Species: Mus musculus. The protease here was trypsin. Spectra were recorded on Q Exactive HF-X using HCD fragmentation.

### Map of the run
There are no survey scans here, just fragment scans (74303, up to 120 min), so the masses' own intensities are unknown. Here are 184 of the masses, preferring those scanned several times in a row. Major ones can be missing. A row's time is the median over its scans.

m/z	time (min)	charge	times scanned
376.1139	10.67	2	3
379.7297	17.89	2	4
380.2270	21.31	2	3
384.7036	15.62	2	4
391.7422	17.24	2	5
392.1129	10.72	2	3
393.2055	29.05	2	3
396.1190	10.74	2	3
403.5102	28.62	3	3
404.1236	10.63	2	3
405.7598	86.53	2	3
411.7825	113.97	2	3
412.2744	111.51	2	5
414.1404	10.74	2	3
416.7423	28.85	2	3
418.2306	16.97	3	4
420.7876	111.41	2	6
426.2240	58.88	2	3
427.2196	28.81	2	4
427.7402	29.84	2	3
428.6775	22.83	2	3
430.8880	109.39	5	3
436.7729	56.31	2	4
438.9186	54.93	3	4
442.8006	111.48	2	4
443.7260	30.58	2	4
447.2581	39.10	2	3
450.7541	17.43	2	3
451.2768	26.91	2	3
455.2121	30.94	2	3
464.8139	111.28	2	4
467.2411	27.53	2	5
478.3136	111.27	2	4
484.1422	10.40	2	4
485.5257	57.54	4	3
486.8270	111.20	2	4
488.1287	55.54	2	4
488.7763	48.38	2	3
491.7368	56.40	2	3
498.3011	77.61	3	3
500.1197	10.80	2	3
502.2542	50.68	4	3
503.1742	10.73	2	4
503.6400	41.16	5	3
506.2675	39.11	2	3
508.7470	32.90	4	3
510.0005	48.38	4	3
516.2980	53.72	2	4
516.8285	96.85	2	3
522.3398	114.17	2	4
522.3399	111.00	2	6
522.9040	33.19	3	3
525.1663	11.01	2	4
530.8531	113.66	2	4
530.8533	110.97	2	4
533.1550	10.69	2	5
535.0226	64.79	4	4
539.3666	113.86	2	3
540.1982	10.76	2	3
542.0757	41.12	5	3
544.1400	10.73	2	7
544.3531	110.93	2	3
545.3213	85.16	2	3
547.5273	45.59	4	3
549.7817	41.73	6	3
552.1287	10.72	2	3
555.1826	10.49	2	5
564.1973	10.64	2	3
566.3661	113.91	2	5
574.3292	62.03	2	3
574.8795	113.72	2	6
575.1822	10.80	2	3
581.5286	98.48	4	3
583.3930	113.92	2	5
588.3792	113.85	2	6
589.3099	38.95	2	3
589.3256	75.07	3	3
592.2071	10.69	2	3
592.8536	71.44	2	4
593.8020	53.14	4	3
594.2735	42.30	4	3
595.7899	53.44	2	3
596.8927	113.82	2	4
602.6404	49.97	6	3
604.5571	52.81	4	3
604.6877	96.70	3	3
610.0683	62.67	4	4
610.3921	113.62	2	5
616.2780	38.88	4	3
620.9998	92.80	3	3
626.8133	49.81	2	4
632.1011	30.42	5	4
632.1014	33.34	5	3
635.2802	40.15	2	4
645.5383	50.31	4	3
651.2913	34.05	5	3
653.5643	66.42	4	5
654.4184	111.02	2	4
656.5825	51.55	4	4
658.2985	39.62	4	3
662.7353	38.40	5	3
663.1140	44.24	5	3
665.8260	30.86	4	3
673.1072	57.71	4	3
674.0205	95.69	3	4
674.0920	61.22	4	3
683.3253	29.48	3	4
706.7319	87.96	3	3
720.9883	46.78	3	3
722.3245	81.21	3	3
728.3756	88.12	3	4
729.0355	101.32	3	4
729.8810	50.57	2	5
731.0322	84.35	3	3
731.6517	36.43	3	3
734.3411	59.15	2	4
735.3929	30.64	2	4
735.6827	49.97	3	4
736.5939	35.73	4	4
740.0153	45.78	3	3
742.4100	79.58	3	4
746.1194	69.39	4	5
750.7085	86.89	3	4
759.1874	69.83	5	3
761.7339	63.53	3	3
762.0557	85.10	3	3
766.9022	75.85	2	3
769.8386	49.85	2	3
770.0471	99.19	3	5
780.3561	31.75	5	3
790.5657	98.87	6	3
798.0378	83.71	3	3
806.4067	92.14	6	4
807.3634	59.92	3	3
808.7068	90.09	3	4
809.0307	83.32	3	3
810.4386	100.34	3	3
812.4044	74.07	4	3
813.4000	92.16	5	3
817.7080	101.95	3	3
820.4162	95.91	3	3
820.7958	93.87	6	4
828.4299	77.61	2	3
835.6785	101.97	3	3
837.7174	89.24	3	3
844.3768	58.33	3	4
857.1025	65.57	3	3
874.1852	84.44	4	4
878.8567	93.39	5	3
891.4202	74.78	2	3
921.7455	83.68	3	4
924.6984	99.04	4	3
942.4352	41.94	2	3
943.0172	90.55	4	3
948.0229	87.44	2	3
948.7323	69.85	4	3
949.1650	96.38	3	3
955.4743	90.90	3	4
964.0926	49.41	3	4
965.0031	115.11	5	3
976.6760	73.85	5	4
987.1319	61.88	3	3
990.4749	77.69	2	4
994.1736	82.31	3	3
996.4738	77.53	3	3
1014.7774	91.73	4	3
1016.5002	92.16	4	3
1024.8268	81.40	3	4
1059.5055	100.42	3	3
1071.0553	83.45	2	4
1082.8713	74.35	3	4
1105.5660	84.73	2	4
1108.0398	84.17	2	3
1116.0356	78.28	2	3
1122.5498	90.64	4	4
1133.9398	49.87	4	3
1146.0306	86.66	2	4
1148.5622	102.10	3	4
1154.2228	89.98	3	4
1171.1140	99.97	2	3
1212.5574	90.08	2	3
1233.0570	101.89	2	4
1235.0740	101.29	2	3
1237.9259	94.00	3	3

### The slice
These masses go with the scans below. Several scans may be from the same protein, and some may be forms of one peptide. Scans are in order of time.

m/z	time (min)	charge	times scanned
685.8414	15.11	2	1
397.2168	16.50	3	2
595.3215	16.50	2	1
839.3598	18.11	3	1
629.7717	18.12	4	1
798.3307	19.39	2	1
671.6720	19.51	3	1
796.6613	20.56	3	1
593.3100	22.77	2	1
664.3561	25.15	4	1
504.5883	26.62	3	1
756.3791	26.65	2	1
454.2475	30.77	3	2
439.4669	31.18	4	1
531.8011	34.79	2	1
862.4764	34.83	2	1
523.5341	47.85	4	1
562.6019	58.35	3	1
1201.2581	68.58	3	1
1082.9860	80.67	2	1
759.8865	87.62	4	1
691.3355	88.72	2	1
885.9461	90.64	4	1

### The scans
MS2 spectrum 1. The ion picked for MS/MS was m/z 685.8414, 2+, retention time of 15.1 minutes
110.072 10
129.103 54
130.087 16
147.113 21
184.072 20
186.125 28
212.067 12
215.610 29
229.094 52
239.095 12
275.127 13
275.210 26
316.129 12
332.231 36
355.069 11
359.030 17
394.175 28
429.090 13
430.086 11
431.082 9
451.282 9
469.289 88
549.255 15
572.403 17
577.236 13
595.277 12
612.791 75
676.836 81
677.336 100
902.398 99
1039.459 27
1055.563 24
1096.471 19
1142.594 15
Fragment annotation:
- 677.336: prec-NH3(2+)
- 902.398: b8
- 469.289: y4
- 676.836: prec-H2O(2+)
- 612.791: b11(2+)
- 129.103: y1-H2O
- 229.094: b2
- 332.231: y3
- 186.125: internal GK
- 1039.459: b9
- 275.210: y2
- 1055.563: y9
- 147.113: y1
- 1096.471: b10
- 130.087: y1-NH3
- 1142.594: y10
- 212.067: b2-NH3
- 316.129: b3
- 110.072: imm H
- 451.282: y4-H2O
Candidate: NNSSVERDHGKK
Match probability: 0.98

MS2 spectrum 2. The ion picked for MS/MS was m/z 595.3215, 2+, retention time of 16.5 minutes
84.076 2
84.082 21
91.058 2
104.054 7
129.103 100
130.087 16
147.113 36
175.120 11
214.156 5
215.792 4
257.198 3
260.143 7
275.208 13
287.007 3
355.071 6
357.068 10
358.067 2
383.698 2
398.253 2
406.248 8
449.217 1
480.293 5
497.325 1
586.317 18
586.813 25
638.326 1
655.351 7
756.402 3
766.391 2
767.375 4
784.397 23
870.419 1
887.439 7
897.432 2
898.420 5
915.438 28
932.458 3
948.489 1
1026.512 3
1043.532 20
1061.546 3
Fragment annotation:
- 129.103: y1-H2O
- 147.113: y1
- 915.438: b7
- 586.813: prec-NH3(2+)
- 784.397: b6
- 84.082: imm K-NH3
- 1043.532: b8
- 586.317: prec-H2O(2+)
- 130.087: y1-NH3
- 275.208: y2
- 406.248: y3
- 104.054: imm M
- 260.143: internal MK
- 887.439: a7
- 655.351: b5
- 214.156: a2
- 767.375: b6-NH3
- 257.198: y2-H2O
- 1026.512: b8-NH3
- 756.402: a6
- 897.432: b7-H2O
- 383.698: b6-H2O(2+)
- 398.253: b3
- 766.391: b6-H2O
- 638.326: b5-NH3
- 449.217: b7-H2O(2+)
- 948.489: y7
Candidate: QIRQEEMKK
Match probability: 0.99

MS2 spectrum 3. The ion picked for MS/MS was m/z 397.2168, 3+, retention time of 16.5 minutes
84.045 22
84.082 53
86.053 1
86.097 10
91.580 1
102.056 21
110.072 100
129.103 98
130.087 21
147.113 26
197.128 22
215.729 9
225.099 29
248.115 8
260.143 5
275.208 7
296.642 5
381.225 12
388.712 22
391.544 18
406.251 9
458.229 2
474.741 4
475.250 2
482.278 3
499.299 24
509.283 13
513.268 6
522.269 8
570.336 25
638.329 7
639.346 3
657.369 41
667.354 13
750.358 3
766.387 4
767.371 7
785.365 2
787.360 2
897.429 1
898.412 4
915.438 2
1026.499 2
The same neutral mass as scan 2, at another charge and at about the same time. Recurring here: scan 2's b7, y1, y2 and y3.
Fragment annotation:
- 129.103: y1-H2O
- 84.082: imm K-NH3
- 147.113: y1
- 84.045: imm E-H2O
- 130.087: y1-NH3
- 102.056: imm E
- 391.544: prec-NH3(3+)
- 509.283: b4-NH3
- 381.225: b3-NH3
- 86.097: imm L/I
- 406.251: y3
- 522.269: b8(2+)
- 275.208: y2
- 638.329: b5-NH3
- 767.371: b6-NH3
- 513.268: b8-H2O(2+)
- 766.387: b6-H2O
- 898.412: b7-NH3
- 1026.499: b8-NH3
- 458.229: b7(2+)
- 915.438: b7
- 897.429: b7-H2O
Candidate: QIRQEEMKK
Match probability: 0.99

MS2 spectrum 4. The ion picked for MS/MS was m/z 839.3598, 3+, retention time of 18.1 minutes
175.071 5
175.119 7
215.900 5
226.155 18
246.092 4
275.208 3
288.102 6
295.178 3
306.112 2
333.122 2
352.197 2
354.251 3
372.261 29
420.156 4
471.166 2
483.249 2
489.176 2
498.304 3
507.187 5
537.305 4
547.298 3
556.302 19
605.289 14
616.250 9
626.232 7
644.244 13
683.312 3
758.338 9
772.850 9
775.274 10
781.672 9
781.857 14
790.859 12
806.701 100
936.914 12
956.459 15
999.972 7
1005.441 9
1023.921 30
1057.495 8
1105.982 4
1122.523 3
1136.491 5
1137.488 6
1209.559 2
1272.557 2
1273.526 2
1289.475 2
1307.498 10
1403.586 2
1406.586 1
Fragment annotation:
- 806.701: prec-H3PO4(3+)
- 1023.921: b19-H3PO4(2+)
- 372.261: y3
- 556.302: y10-H3PO4(2+)
- 226.155: internal PK
- 956.459: y17-H3PO4(2+)
- 605.289: y10(2+)
- 644.244: b6
- 936.914: y16(2+)
- 1307.498: b12
- 1005.441: y17(2+)
- 616.250: a6
- 999.972: y18-H3PO4(2+)
- 626.232: b6-H2O
- 288.102: b3-H2O
- 507.187: b5
- 1136.491: b21-H3PO4(2+)
- 175.071: b2
- 1105.982: y19(2+)
- 246.092: internal MN
- 420.156: b4
- 354.251: y3-H2O
- 683.312: y6
- 1122.523: y20-H3PO4(2+)
- 275.208: y2
- 498.304: y5-H3PO4
- 333.122: internal SMN
- 1289.475: b12-H2O
- 1209.559: y10
- 489.176: b5-H2O
- 306.112: b3
Candidate: SSMNSHMTQSTDNRQQSGS(ph)PKK
Match probability: 0.95

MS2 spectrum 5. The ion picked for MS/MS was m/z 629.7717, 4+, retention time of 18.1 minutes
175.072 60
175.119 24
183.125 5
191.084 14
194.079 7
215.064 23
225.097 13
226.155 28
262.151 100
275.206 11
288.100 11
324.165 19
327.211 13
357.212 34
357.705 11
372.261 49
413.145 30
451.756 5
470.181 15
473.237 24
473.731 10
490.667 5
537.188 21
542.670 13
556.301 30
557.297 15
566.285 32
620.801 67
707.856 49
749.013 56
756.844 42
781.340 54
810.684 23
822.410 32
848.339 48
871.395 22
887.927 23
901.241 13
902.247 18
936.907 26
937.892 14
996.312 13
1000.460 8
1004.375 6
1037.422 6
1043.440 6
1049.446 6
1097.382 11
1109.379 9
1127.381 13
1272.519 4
Same neutral mass as scan 4, in a different charge state and at about the same time. Recurring here: that scan's b2, y2, y3 and y16(2+).
Fragment annotation:
- 175.072: b2
- 781.340: y20(3+)
- 372.261: y3
- 707.856: y13-H3PO4(2+)
- 756.844: y13(2+)
- 822.410: y15-H3PO4(2+)
- 556.301: y10-H3PO4(2+)
- 936.907: y16(2+)
- 887.927: y16-H3PO4(2+)
- 871.395: y15(2+)
- 470.181: internal MNSH
- 275.206: y2
- 288.100: b3-H2O
- 1004.375: b9
Candidate: SSMNSHMTQSTDNRQQSGS(ph)PKK
Match probability: 0.75
Other contenders: SSMNSHMTQSTDNRQQS(ph)GSPKK [0.10]
Same sequence; the site is what is uncertain.

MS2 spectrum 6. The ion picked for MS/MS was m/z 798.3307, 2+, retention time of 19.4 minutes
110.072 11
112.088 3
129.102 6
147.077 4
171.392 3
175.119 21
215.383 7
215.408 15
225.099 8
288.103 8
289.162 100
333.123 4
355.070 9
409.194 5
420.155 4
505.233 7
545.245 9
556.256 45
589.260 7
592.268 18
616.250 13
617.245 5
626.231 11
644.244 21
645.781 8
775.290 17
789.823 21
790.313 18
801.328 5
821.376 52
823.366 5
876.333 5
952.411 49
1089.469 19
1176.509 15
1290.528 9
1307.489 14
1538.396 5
Compared with scan 4, the neutral mass is about 920.41 Da lighter. Recurring here: scan 4's b4, b6 and b12. Moved by the same mass, divided by the ion's charge: scan 4's y17(2+) to 545.245 (y9(2+) here), y19(2+) to 645.781 (y11(2+) here).
Fragment annotation:
- 289.162: y2
- 821.376: y7
- 952.411: y8
- 644.244: b6
- 789.823: prec-NH3(2+)
- 175.119: y1
- 1089.469: y9
- 592.268: y5
- 775.290: b7
- 1176.509: y10
- 1307.489: b12
- 616.250: a6
- 626.231: b6-H2O
- 110.072: imm H
- 1290.528: y11
- 545.245: y9(2+)
- 645.781: y11(2+)
- 225.099: internal SH
- 288.103: b3-H2O
- 505.233: y4
- 876.333: b8
- 333.123: internal SMN
- 147.077: a2
- 420.155: b4
- 112.088: imm R-NH3
Candidate: SSMNSHMTQSTDNR
Match probability: 0.99

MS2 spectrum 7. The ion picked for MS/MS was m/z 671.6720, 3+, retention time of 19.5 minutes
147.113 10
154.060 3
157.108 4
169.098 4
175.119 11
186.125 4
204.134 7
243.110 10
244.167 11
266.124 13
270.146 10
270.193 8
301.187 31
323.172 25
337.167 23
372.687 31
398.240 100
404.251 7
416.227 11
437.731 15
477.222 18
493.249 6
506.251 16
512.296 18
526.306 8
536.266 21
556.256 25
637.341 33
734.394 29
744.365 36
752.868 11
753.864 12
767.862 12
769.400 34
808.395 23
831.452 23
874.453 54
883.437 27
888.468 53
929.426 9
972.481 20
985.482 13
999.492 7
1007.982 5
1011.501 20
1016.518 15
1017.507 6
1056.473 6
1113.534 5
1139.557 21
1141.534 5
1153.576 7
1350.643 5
Fragment annotation:
- 398.240: y4
- 874.453: y8
- 744.365: b13(2+)
- 769.400: b7
- 301.187: y3
- 883.437: b8
- 323.172: internal QPP
- 808.395: b14(2+)
- 1139.557: b10
- 1011.501: b9
- 477.222: internal QPNH
- 512.296: b5
- 506.251: b9(2+)
- 437.731: y8(2+)
- 266.124: internal HQ
- 985.482: y9-NH3
- 243.110: internal NQ
- 147.113: y1
- 526.306: y5
- 270.193: b2
- 204.134: y2
- 493.249: y9-NH3(2+)
- 1113.534: y10-NH3
- 1350.643: b12
- 186.125: y2-H2O
Candidate: RLGANQENQQPNHQPPGK
Match probability: 0.99

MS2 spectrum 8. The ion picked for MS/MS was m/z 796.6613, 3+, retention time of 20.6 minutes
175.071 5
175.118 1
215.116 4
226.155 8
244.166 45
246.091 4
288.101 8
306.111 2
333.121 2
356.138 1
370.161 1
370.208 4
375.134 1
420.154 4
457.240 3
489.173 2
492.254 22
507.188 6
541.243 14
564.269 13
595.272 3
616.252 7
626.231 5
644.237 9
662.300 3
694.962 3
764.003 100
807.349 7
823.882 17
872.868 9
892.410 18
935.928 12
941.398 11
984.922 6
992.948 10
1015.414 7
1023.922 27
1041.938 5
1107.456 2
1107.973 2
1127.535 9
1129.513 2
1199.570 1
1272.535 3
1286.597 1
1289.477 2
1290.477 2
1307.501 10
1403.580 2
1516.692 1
Compared with scan 4, this peptide measures about 128.10 Da lighter. Recurring here: scan 4's b2, b3, b4, b5 and b12. Moved by the same mass, divided by the ion's charge: that scan's y3 to 244.166 (y2 here), y10(2+) to 541.243 (y9(2+) here), y16(2+) to 872.868 (y15(2+) here), y17(2+) to 941.398 (y16(2+) here), y19(2+) to 1041.938 (y18(2+) here).
Fragment annotation:
- 764.003: prec-H3PO4(3+)
- 244.166: y2
- 1023.922: b19-H3PO4(2+)
- 492.254: y9-H3PO4(2+)
- 892.410: y16-H3PO4(2+)
- 823.882: y15-H3PO4(2+)
- 541.243: y9(2+)
- 935.928: y17-H3PO4(2+)
- 941.398: y16(2+)
- 992.948: y18-H3PO4(2+)
- 1307.501: b12
- 872.868: y15(2+)
- 288.101: b3-H2O
- 226.155: y2-H2O
- 807.349: y14(2+)
- 984.922: y17(2+)
- 507.188: b5
- 175.071: b2
- 626.231: b6-H2O
- 1041.938: y18(2+)
- 246.091: internal MN
- 420.154: b4
- 370.208: y4-H3PO4
- 694.962: y18(3+)
- 457.240: y5-H3PO4
- 333.121: internal SMN
- 489.173: b5-H2O
- 1290.477: b12-NH3
- 306.111: b3
- 1289.477: b12-H2O
- 1107.456: y19(2+)
- 1286.597: y12-H3PO4
- 1199.570: y11-H3PO4
- 356.138: internal SHM
Candidate: SSMNSHMTQSTDNRQQSGS(ph)PK
Match probability: 0.95

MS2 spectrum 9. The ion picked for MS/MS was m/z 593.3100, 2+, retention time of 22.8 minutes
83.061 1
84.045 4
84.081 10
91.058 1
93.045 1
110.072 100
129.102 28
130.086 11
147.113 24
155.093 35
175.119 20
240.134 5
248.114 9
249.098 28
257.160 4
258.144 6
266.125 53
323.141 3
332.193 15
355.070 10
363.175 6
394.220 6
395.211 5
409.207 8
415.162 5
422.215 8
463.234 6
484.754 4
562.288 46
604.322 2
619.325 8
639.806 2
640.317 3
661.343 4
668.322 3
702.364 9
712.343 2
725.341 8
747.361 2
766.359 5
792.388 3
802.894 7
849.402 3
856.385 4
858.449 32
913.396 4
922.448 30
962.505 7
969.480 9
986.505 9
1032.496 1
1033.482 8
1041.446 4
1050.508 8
Fragment annotation: none
Candidate: unknown

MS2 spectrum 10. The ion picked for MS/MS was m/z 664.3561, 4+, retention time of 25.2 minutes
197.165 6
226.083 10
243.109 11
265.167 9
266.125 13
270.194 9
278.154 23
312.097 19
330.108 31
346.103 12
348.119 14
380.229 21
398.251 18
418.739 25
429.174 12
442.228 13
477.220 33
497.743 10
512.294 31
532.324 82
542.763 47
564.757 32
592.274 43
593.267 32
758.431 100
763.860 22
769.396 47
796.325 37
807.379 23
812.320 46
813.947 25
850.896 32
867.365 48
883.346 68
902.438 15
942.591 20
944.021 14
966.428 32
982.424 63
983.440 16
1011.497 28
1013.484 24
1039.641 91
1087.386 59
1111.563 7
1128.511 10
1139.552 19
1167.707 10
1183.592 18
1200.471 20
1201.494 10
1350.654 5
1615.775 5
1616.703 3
Against scan 7, the neutral mass is about 641.40 Da heavier. Shared peaks include that scan's b2, b5, b7, b9, b10 and b12. Shifted by that mass, divided by the ion's charge: that scan's y3 to 942.591 (y8 here), y4 to 1039.641 (y9 here), y5 to 1167.707 (y10 here), y8(2+) to 758.431 (y13(2+) here).
Fragment annotation:
- 758.431: y13(2+)
- 1039.641: y9
- 532.324: y4
- 769.396: b7
- 477.220: internal QPNH
- 512.294: b5
- 1011.497: b9
- 813.947: y14-NH3(2+)
- 380.229: internal PPGK
- 942.591: y8
- 1139.552: b10
- 398.251: b4
- 442.228: b8(2+)
- 243.109: internal GAN
- 1167.707: y10
- 497.743: b9-NH3(2+)
- 270.194: b2
- 1111.563: a10
- 1350.654: b12
- 1615.775: b14
Candidate: RLGANQENQQPNHQPPGKKPFLR
Match probability: 0.99

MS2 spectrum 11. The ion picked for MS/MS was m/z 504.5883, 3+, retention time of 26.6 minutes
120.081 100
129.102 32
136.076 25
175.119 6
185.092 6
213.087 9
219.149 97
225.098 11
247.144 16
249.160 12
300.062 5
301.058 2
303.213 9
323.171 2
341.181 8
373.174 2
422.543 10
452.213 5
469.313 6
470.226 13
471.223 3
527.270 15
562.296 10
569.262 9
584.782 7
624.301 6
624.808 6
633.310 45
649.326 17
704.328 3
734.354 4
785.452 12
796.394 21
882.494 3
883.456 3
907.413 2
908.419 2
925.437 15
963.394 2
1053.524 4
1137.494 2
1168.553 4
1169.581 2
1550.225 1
Fragment annotation:
- 120.081: imm F
- 219.149: a2
- 633.310: y11(2+)
- 129.102: y1-H2O
- 796.394: y7
- 649.326: y6
- 247.144: b2
- 925.437: y8
- 527.270: y9(2+)
- 470.226: internal PDKE
- 422.543: y11(3+)
- 562.296: y5
- 303.213: y2
- 213.087: internal PD
- 341.181: internal PDK
- 584.782: y10(2+)
- 624.808: y11-H2O(2+) 13C
- 624.301: y11-H2O(2+)
- 185.092: internal PD-CO
- 1053.524: y9
- 1168.553: y10
- 704.328: internal PDKEFS
- 373.174: internal DKE
Candidate: FVPDKEFSGSDRK
Match probability: 0.99

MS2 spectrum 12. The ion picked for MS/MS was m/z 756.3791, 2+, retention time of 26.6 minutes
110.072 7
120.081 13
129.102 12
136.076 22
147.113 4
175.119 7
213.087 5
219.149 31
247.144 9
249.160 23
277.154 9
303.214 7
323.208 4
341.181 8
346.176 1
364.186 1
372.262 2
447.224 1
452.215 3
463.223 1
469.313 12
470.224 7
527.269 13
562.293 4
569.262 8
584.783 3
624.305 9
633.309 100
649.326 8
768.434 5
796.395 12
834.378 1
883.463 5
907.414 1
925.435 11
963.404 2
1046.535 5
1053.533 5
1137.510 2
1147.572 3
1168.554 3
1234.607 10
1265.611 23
Same neutral mass as scan 11, at another charge and at about the same time. The peaks in common include scan 11's y6, y7, y8, y9, y9(2+), y10, y10(2+) and y11(2+).
Fragment annotation:
- 633.309: y11(2+)
- 219.149: a2
- 1265.611: y11
- 120.081: imm F
- 527.269: y9(2+)
- 796.395: y7
- 129.102: y1-H2O
- 925.435: y8
- 247.144: b2
- 624.305: y11-H2O(2+)
- 341.181: internal PDK
- 649.326: y6
- 303.214: y2
- 470.224: internal PDKE
- 213.087: internal PD
- 1053.533: y9
- 562.293: y5
- 147.113: y1
- 584.783: y10(2+)
- 1168.554: y10
- 463.223: y8(2+)
Candidate: FVPDKEFSGSDRK
Match probability: 0.99

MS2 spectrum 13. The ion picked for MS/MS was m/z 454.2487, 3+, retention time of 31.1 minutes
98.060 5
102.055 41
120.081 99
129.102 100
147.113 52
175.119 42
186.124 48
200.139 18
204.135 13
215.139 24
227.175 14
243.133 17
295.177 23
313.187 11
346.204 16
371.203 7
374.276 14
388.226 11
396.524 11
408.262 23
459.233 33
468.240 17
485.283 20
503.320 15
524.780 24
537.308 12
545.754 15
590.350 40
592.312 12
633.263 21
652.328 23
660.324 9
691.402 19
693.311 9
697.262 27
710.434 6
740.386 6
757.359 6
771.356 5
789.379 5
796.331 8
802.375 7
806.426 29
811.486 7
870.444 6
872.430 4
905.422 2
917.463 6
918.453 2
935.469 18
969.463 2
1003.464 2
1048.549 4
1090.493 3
Fragment annotation:
- 129.102: y1-H2O
- 147.113: y1
- 102.055: imm E
- 590.350: y5
- 459.233: y8-H2O(2+)
- 806.426: y7
- 524.780: y9(2+)
- 295.177: b3-H2O
- 652.328: b6-H2O
- 408.262: b4-H2O
- 691.402: y6
- 935.469: y8
- 468.240: y8(2+)
- 346.204: y6(2+)
- 503.320: y4
- 374.276: y3
- 537.308: b5-H2O
- 313.187: b3
- 917.463: y8-H2O
- 1048.549: y9
Candidate: QALLEDTSEKVK
Match probability: 0.99

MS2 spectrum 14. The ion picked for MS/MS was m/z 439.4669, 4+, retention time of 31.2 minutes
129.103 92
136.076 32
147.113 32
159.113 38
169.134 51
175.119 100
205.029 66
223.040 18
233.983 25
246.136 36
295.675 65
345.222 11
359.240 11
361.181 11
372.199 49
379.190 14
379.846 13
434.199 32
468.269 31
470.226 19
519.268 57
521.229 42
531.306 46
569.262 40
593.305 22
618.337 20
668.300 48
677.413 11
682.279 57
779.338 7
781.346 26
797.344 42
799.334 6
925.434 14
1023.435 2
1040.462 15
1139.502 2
Fragment annotation:
- 175.119: y1
- 519.268: b4
- 372.199: b3
- 668.300: y6
- 797.344: y7
- 521.229: y5
- 569.262: y10(2+)
- 434.199: y4
- 618.337: b5
- 470.226: internal PDKE
- 1040.462: y9
- 925.434: y8
- 379.846: y10(3+)
- 779.338: y7-H2O
- 1023.435: y9-NH3
Candidate: TNRFVPDKEFSGSDR
Match probability: 0.99

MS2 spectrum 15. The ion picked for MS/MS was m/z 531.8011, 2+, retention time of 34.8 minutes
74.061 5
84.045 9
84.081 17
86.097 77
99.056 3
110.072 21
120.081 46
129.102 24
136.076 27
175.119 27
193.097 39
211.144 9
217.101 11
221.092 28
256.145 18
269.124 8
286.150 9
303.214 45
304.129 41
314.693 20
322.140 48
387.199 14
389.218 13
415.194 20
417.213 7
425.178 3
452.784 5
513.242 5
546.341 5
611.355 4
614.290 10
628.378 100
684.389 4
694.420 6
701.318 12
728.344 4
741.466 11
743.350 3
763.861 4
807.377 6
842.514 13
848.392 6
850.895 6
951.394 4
Fragment annotation:
- 628.378: y5
- 86.097: imm L/I
- 322.140: b3
- 303.214: y2
- 304.129: b3-H2O
- 193.097: a2
- 221.092: b2
- 136.076: imm Y
- 175.119: y1
- 314.693: y5(2+)
- 84.081: imm K-NH3
- 842.514: y7
- 741.466: y6
- 211.144: internal IP
- 417.213: b4-H2O
- 74.061: imm T
- 611.355: y5-NH3
Candidate: GYTIPIDKR
Match probability: 0.50
Other contenders: GYTIPLDKR [0.50]
These differ only by I and L, which have the same mass.

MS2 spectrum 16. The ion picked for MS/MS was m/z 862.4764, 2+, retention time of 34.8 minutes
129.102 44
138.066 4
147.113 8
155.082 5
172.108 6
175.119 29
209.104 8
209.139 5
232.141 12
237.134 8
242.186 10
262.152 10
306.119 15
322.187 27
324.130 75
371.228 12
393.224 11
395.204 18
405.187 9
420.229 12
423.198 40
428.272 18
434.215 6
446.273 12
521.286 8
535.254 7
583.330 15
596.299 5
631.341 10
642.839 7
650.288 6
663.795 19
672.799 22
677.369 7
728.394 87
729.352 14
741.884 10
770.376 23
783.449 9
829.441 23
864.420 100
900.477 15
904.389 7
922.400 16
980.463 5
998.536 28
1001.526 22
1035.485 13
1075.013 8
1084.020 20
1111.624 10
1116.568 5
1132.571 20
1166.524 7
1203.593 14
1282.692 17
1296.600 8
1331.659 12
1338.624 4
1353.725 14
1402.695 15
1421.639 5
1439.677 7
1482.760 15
Fragment annotation:
- 175.119: y1
- 998.536: y9
- 1282.692: y12
- 583.330: y5
- 1482.760: y14
- 1353.725: y13
- 446.273: y4
- 371.228: b3
- 232.141: y2
- 1111.624: y10
- 242.186: b2
- 741.884: y14(2+)
- 783.449: y7
- 677.369: y13(2+)
- 596.299: b6-NH3
Candidate: LKEAGNINTSLHTLGR
Match probability: 0.99

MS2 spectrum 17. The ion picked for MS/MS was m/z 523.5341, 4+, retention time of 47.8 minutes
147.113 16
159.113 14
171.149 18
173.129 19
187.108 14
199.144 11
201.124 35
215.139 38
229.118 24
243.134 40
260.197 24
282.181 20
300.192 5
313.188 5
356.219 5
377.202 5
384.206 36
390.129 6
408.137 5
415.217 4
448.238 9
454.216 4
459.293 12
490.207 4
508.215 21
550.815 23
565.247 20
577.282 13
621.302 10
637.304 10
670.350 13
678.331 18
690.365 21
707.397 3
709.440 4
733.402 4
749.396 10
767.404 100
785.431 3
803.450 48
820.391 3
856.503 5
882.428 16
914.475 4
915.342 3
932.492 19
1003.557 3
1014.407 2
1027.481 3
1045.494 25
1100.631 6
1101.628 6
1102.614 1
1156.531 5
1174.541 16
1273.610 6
Fragment annotation:
- 550.815: y9(2+)
- 565.247: b5
- 678.331: b6
- 147.113: y1
- 459.293: y4
- 1101.628: y9 13C
- 1100.631: y9
- 856.503: y7
- 709.440: y6
- 707.397: y12(2+)
Candidate: NHQGQLIAEPFFHLPSKK
Match probability: 0.90

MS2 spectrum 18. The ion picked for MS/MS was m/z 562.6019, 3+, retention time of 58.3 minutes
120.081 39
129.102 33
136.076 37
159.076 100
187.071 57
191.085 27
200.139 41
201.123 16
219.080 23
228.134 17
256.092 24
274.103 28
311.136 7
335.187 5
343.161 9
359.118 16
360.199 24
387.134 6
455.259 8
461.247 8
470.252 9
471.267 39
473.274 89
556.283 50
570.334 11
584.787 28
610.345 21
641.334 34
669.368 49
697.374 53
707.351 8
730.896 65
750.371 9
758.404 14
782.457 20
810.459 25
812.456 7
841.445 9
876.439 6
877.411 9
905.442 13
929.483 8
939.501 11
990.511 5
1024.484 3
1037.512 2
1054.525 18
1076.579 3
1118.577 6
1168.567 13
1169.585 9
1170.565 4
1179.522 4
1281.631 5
Fragment annotation:
- 159.076: a2
- 187.071: b2
- 697.374: y6
- 200.139: internal LN-CO
- 641.334: y11(2+)
- 584.787: y10(2+)
- 274.103: b3
- 191.085: internal SM-CO
- 810.459: y7
- 360.199: y3
- 256.092: b3-H2O
- 219.080: internal SM
- 610.345: y5
- 1054.525: y9
- 228.134: internal LN
- 359.118: internal NDE
- 201.123: internal LS
- 1168.567: y10
- 939.501: y8
- 343.161: internal LND
- 750.371: y13(2+)
- 470.252: y8(2+)
- 461.247: y8-H2O(2+)
- 387.134: b4-H2O
- 1037.512: y9-NH3
Candidate: DASMLNDELSHINAR
Match probability: 0.99
Probably co-isolated: RGDINLLM(ox)LGDPGTAK [z=3] - y5 473.274, b5 556.283, b6 669.368, y8 758.404, y9 905.442, b8 929.483

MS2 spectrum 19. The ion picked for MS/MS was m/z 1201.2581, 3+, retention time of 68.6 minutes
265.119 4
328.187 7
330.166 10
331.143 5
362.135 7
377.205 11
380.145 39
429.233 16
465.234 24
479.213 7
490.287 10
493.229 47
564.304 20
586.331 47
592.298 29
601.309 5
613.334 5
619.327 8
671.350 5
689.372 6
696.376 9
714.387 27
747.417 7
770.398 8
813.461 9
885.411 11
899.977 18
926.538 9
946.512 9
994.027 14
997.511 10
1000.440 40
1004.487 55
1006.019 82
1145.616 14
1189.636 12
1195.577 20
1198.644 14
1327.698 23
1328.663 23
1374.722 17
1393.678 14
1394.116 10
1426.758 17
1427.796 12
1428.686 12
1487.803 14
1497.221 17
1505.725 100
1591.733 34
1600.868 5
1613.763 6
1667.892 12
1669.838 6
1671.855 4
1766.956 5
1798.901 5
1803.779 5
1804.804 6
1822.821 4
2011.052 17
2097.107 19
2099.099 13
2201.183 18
Fragment annotation:
- 1505.725: y26(2+)
- 1006.019: y17(2+)
- 493.229: b4
- 380.145: b3
- 1591.733: b14
- 592.298: b5
- 465.234: b8-NH3(2+)
- 1328.663: y23(2+)
- 564.304: a5
- 1195.577: prec-NH3(3+)
- 899.977: y15(2+)
- 1497.221: y26-NH3(2+)
- 2011.052: y17
- 429.233: internal TDLV
- 1189.636: y10
- 1667.892: y14-H2O
- 377.205: y3
- 490.287: y4
- 997.511: y17-NH3(2+)
- 330.166: internal TDL
- 619.327: y5
- 770.398: y13-H2O(2+)
- 362.135: b3-H2O
- 747.417: y6
- 328.187: internal DLV
- 671.350: b6-H2O
- 601.309: y5-H2O
- 1803.779: b16
- 265.119: b2
Candidate: YTDLVPKEVMNADDPDLQRPDEEAIKEITEK
Match probability: 0.90

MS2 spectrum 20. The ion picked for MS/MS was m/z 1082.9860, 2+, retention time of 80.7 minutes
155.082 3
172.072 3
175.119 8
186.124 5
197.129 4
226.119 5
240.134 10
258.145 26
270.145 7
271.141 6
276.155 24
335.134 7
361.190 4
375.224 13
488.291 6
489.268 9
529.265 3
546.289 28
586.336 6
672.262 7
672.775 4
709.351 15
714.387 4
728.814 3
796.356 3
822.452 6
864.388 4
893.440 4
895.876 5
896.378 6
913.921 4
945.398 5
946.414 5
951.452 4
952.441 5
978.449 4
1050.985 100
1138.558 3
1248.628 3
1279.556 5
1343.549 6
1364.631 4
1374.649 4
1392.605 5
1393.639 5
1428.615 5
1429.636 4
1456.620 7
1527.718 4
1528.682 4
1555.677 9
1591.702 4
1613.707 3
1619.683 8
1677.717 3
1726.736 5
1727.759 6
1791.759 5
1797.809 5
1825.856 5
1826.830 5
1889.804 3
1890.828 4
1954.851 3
Fragment annotation: none
Candidate: no peptide assigned

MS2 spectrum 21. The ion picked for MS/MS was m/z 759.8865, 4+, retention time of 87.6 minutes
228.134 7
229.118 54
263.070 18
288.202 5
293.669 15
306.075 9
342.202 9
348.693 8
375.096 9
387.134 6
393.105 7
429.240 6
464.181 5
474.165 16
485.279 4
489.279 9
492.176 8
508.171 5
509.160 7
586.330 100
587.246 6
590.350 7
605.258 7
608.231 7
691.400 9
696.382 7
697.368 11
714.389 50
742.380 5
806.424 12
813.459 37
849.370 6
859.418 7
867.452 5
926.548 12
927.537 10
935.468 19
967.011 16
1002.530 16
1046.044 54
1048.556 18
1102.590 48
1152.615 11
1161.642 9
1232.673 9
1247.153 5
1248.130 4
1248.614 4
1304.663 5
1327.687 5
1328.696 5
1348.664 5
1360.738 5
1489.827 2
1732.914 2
Compared with scan 13, this peptide measures about 1675.79 Da heavier. Recurring here: that scan's y5, y6, y7, y8 and y9.
Fragment annotation:
- 229.118: b2
- 1046.044: y19(2+)
- 1102.590: y20(2+)
- 935.468: y8
- 1048.556: y9
- 967.011: y17(2+)
- 1002.530: y18(2+)
- 806.424: y7
- 1232.673: y11
- 1161.642: y10
- 342.202: b3
- 306.075: internal SDC
- 691.400: y6
- 393.105: internal SDCS
- 590.350: y5
- 429.240: b4
- 1360.738: y12
- 1304.663: b13
- 1247.153: y23(2+)
- 1732.914: y15
Candidate: DLLSDCSVISASLEDKQALLEDTSEKVK
Match probability: 0.99

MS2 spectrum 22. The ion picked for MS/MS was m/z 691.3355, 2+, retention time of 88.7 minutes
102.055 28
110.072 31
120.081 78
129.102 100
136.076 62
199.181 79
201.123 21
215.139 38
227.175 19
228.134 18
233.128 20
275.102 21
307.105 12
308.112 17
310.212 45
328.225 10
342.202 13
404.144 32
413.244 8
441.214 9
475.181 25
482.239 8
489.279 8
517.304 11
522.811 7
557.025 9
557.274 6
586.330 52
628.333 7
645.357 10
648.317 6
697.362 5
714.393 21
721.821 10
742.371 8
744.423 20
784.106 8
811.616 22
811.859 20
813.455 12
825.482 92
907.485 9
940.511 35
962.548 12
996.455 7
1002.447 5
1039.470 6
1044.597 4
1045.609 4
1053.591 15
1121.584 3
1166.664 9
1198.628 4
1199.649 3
Fragment annotation:
- 129.102: y1-H2O
- 136.076: imm Y
- 404.144: b3
- 102.055: imm E
- 475.181: b4
- 275.102: b2
- 744.423: y7
- 645.357: y6
- 907.485: y8
- 628.333: y6-NH3
Candidate: (pyro)-QYEAYVQALEGK
Match probability: 0.99

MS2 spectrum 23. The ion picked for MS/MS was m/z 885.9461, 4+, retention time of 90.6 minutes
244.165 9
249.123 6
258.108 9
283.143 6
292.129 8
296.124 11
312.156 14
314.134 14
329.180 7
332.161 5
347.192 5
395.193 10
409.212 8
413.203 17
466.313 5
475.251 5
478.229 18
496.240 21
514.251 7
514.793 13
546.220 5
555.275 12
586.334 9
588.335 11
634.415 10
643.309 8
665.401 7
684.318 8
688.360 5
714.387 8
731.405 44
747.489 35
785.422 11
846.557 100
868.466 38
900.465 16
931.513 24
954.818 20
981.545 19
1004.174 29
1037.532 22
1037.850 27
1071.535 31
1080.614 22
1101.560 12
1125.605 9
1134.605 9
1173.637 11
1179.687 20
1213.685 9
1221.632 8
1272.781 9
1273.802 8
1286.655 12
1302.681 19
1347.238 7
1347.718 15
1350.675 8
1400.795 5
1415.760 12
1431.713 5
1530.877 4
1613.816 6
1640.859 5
Fragment annotation:
- 931.513: y8
- 1037.532: y25(3+)
- 954.818: y23(3+)
- 1302.681: y11
- 413.203: b4-H2O
- 900.465: y22(3+)
- 312.156: b3-H2O
- 1415.760: y12
- 588.335: y5
- 1173.637: y10
- 1221.632: y20(2+)
- 514.251: b5-H2O
- 329.180: y3-H2O
- 347.192: y3
- 475.251: y4
- 1431.713: y23(2+)
Candidate: ESLTTFYQEQIQERDEKIEELETLLQEAK
Match probability: 0.90

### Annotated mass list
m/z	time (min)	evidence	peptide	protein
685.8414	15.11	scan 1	NNSSVERDHGKK	Cdkn2aip
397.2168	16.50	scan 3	QIRQEEMKK	Kif20a
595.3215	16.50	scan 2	QIRQEEMKK	Kif20a
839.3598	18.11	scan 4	SSMNSHMTQSTDNRQQSGS(ph)PKK	Cdkn2aip
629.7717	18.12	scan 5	SSMNSHMTQSTDNRQQSGS(ph)PKK (site uncertain)	Cdkn2aip
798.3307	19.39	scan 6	SSMNSHMTQSTDNR	Cdkn2aip
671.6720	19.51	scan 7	RLGANQENQQPNHQPPGK	Kif20a
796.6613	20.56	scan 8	SSMNSHMTQSTDNRQQSGS(ph)PK	Cdkn2aip
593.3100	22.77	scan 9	unknown	-
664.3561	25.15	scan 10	RLGANQENQQPNHQPPGKKPFLR	Kif20a
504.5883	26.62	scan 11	FVPDKEFSGSDRK	Snw1
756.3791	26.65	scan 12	FVPDKEFSGSDRK	Snw1
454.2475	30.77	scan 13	QALLEDTSEKVK	Kif20a
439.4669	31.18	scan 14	TNRFVPDKEFSGSDR	Snw1
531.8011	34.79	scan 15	GYTIPIDKR (I or L uncertain)	Snw1
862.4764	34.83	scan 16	LKEAGNINTSLHTLGR	Kif20a
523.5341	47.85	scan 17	NHQGQLIAEPFFHLPSKK	Pbrm1
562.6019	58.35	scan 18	DASMLNDELSHINAR	Traf7
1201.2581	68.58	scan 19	YTDLVPKEVMNADDPDLQRPDEEAIKEITEK	Snw1
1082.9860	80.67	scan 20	unknown	-
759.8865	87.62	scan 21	DLLSDCSVISASLEDKQALLEDTSEKVK	Kif20a
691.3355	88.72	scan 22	(pyro)-QYEAYVQALEGK	Wtap
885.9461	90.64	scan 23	ESLTTFYQEQIQERDEKIEELETLLQEAK	Kif20a

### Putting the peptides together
- Scans 1, 4, 5, 6 and 8: 4 peptides of CDKN2A-interacting protein (Cdkn2aip, Q8BI72). These scans cover residues 143-154 and 244-265 of its 563 residues.
- Scans 2, 3, 7, 10, 13, 16, 21 and 23: 7 peptides of Kinesin-like protein KIF20A (Kif20a, P97329). These scans cover residues 38-65, 215-223, 423-438, 630-658 and 827-849 of its 887 residues.
- Scans 11, 12, 14, 15 and 19: 4 peptides of SNW domain-containing protein 1 (Snw1, Q9CSN1). These scans cover residues 116-146, 259-267 and 469-484 of its 536 residues.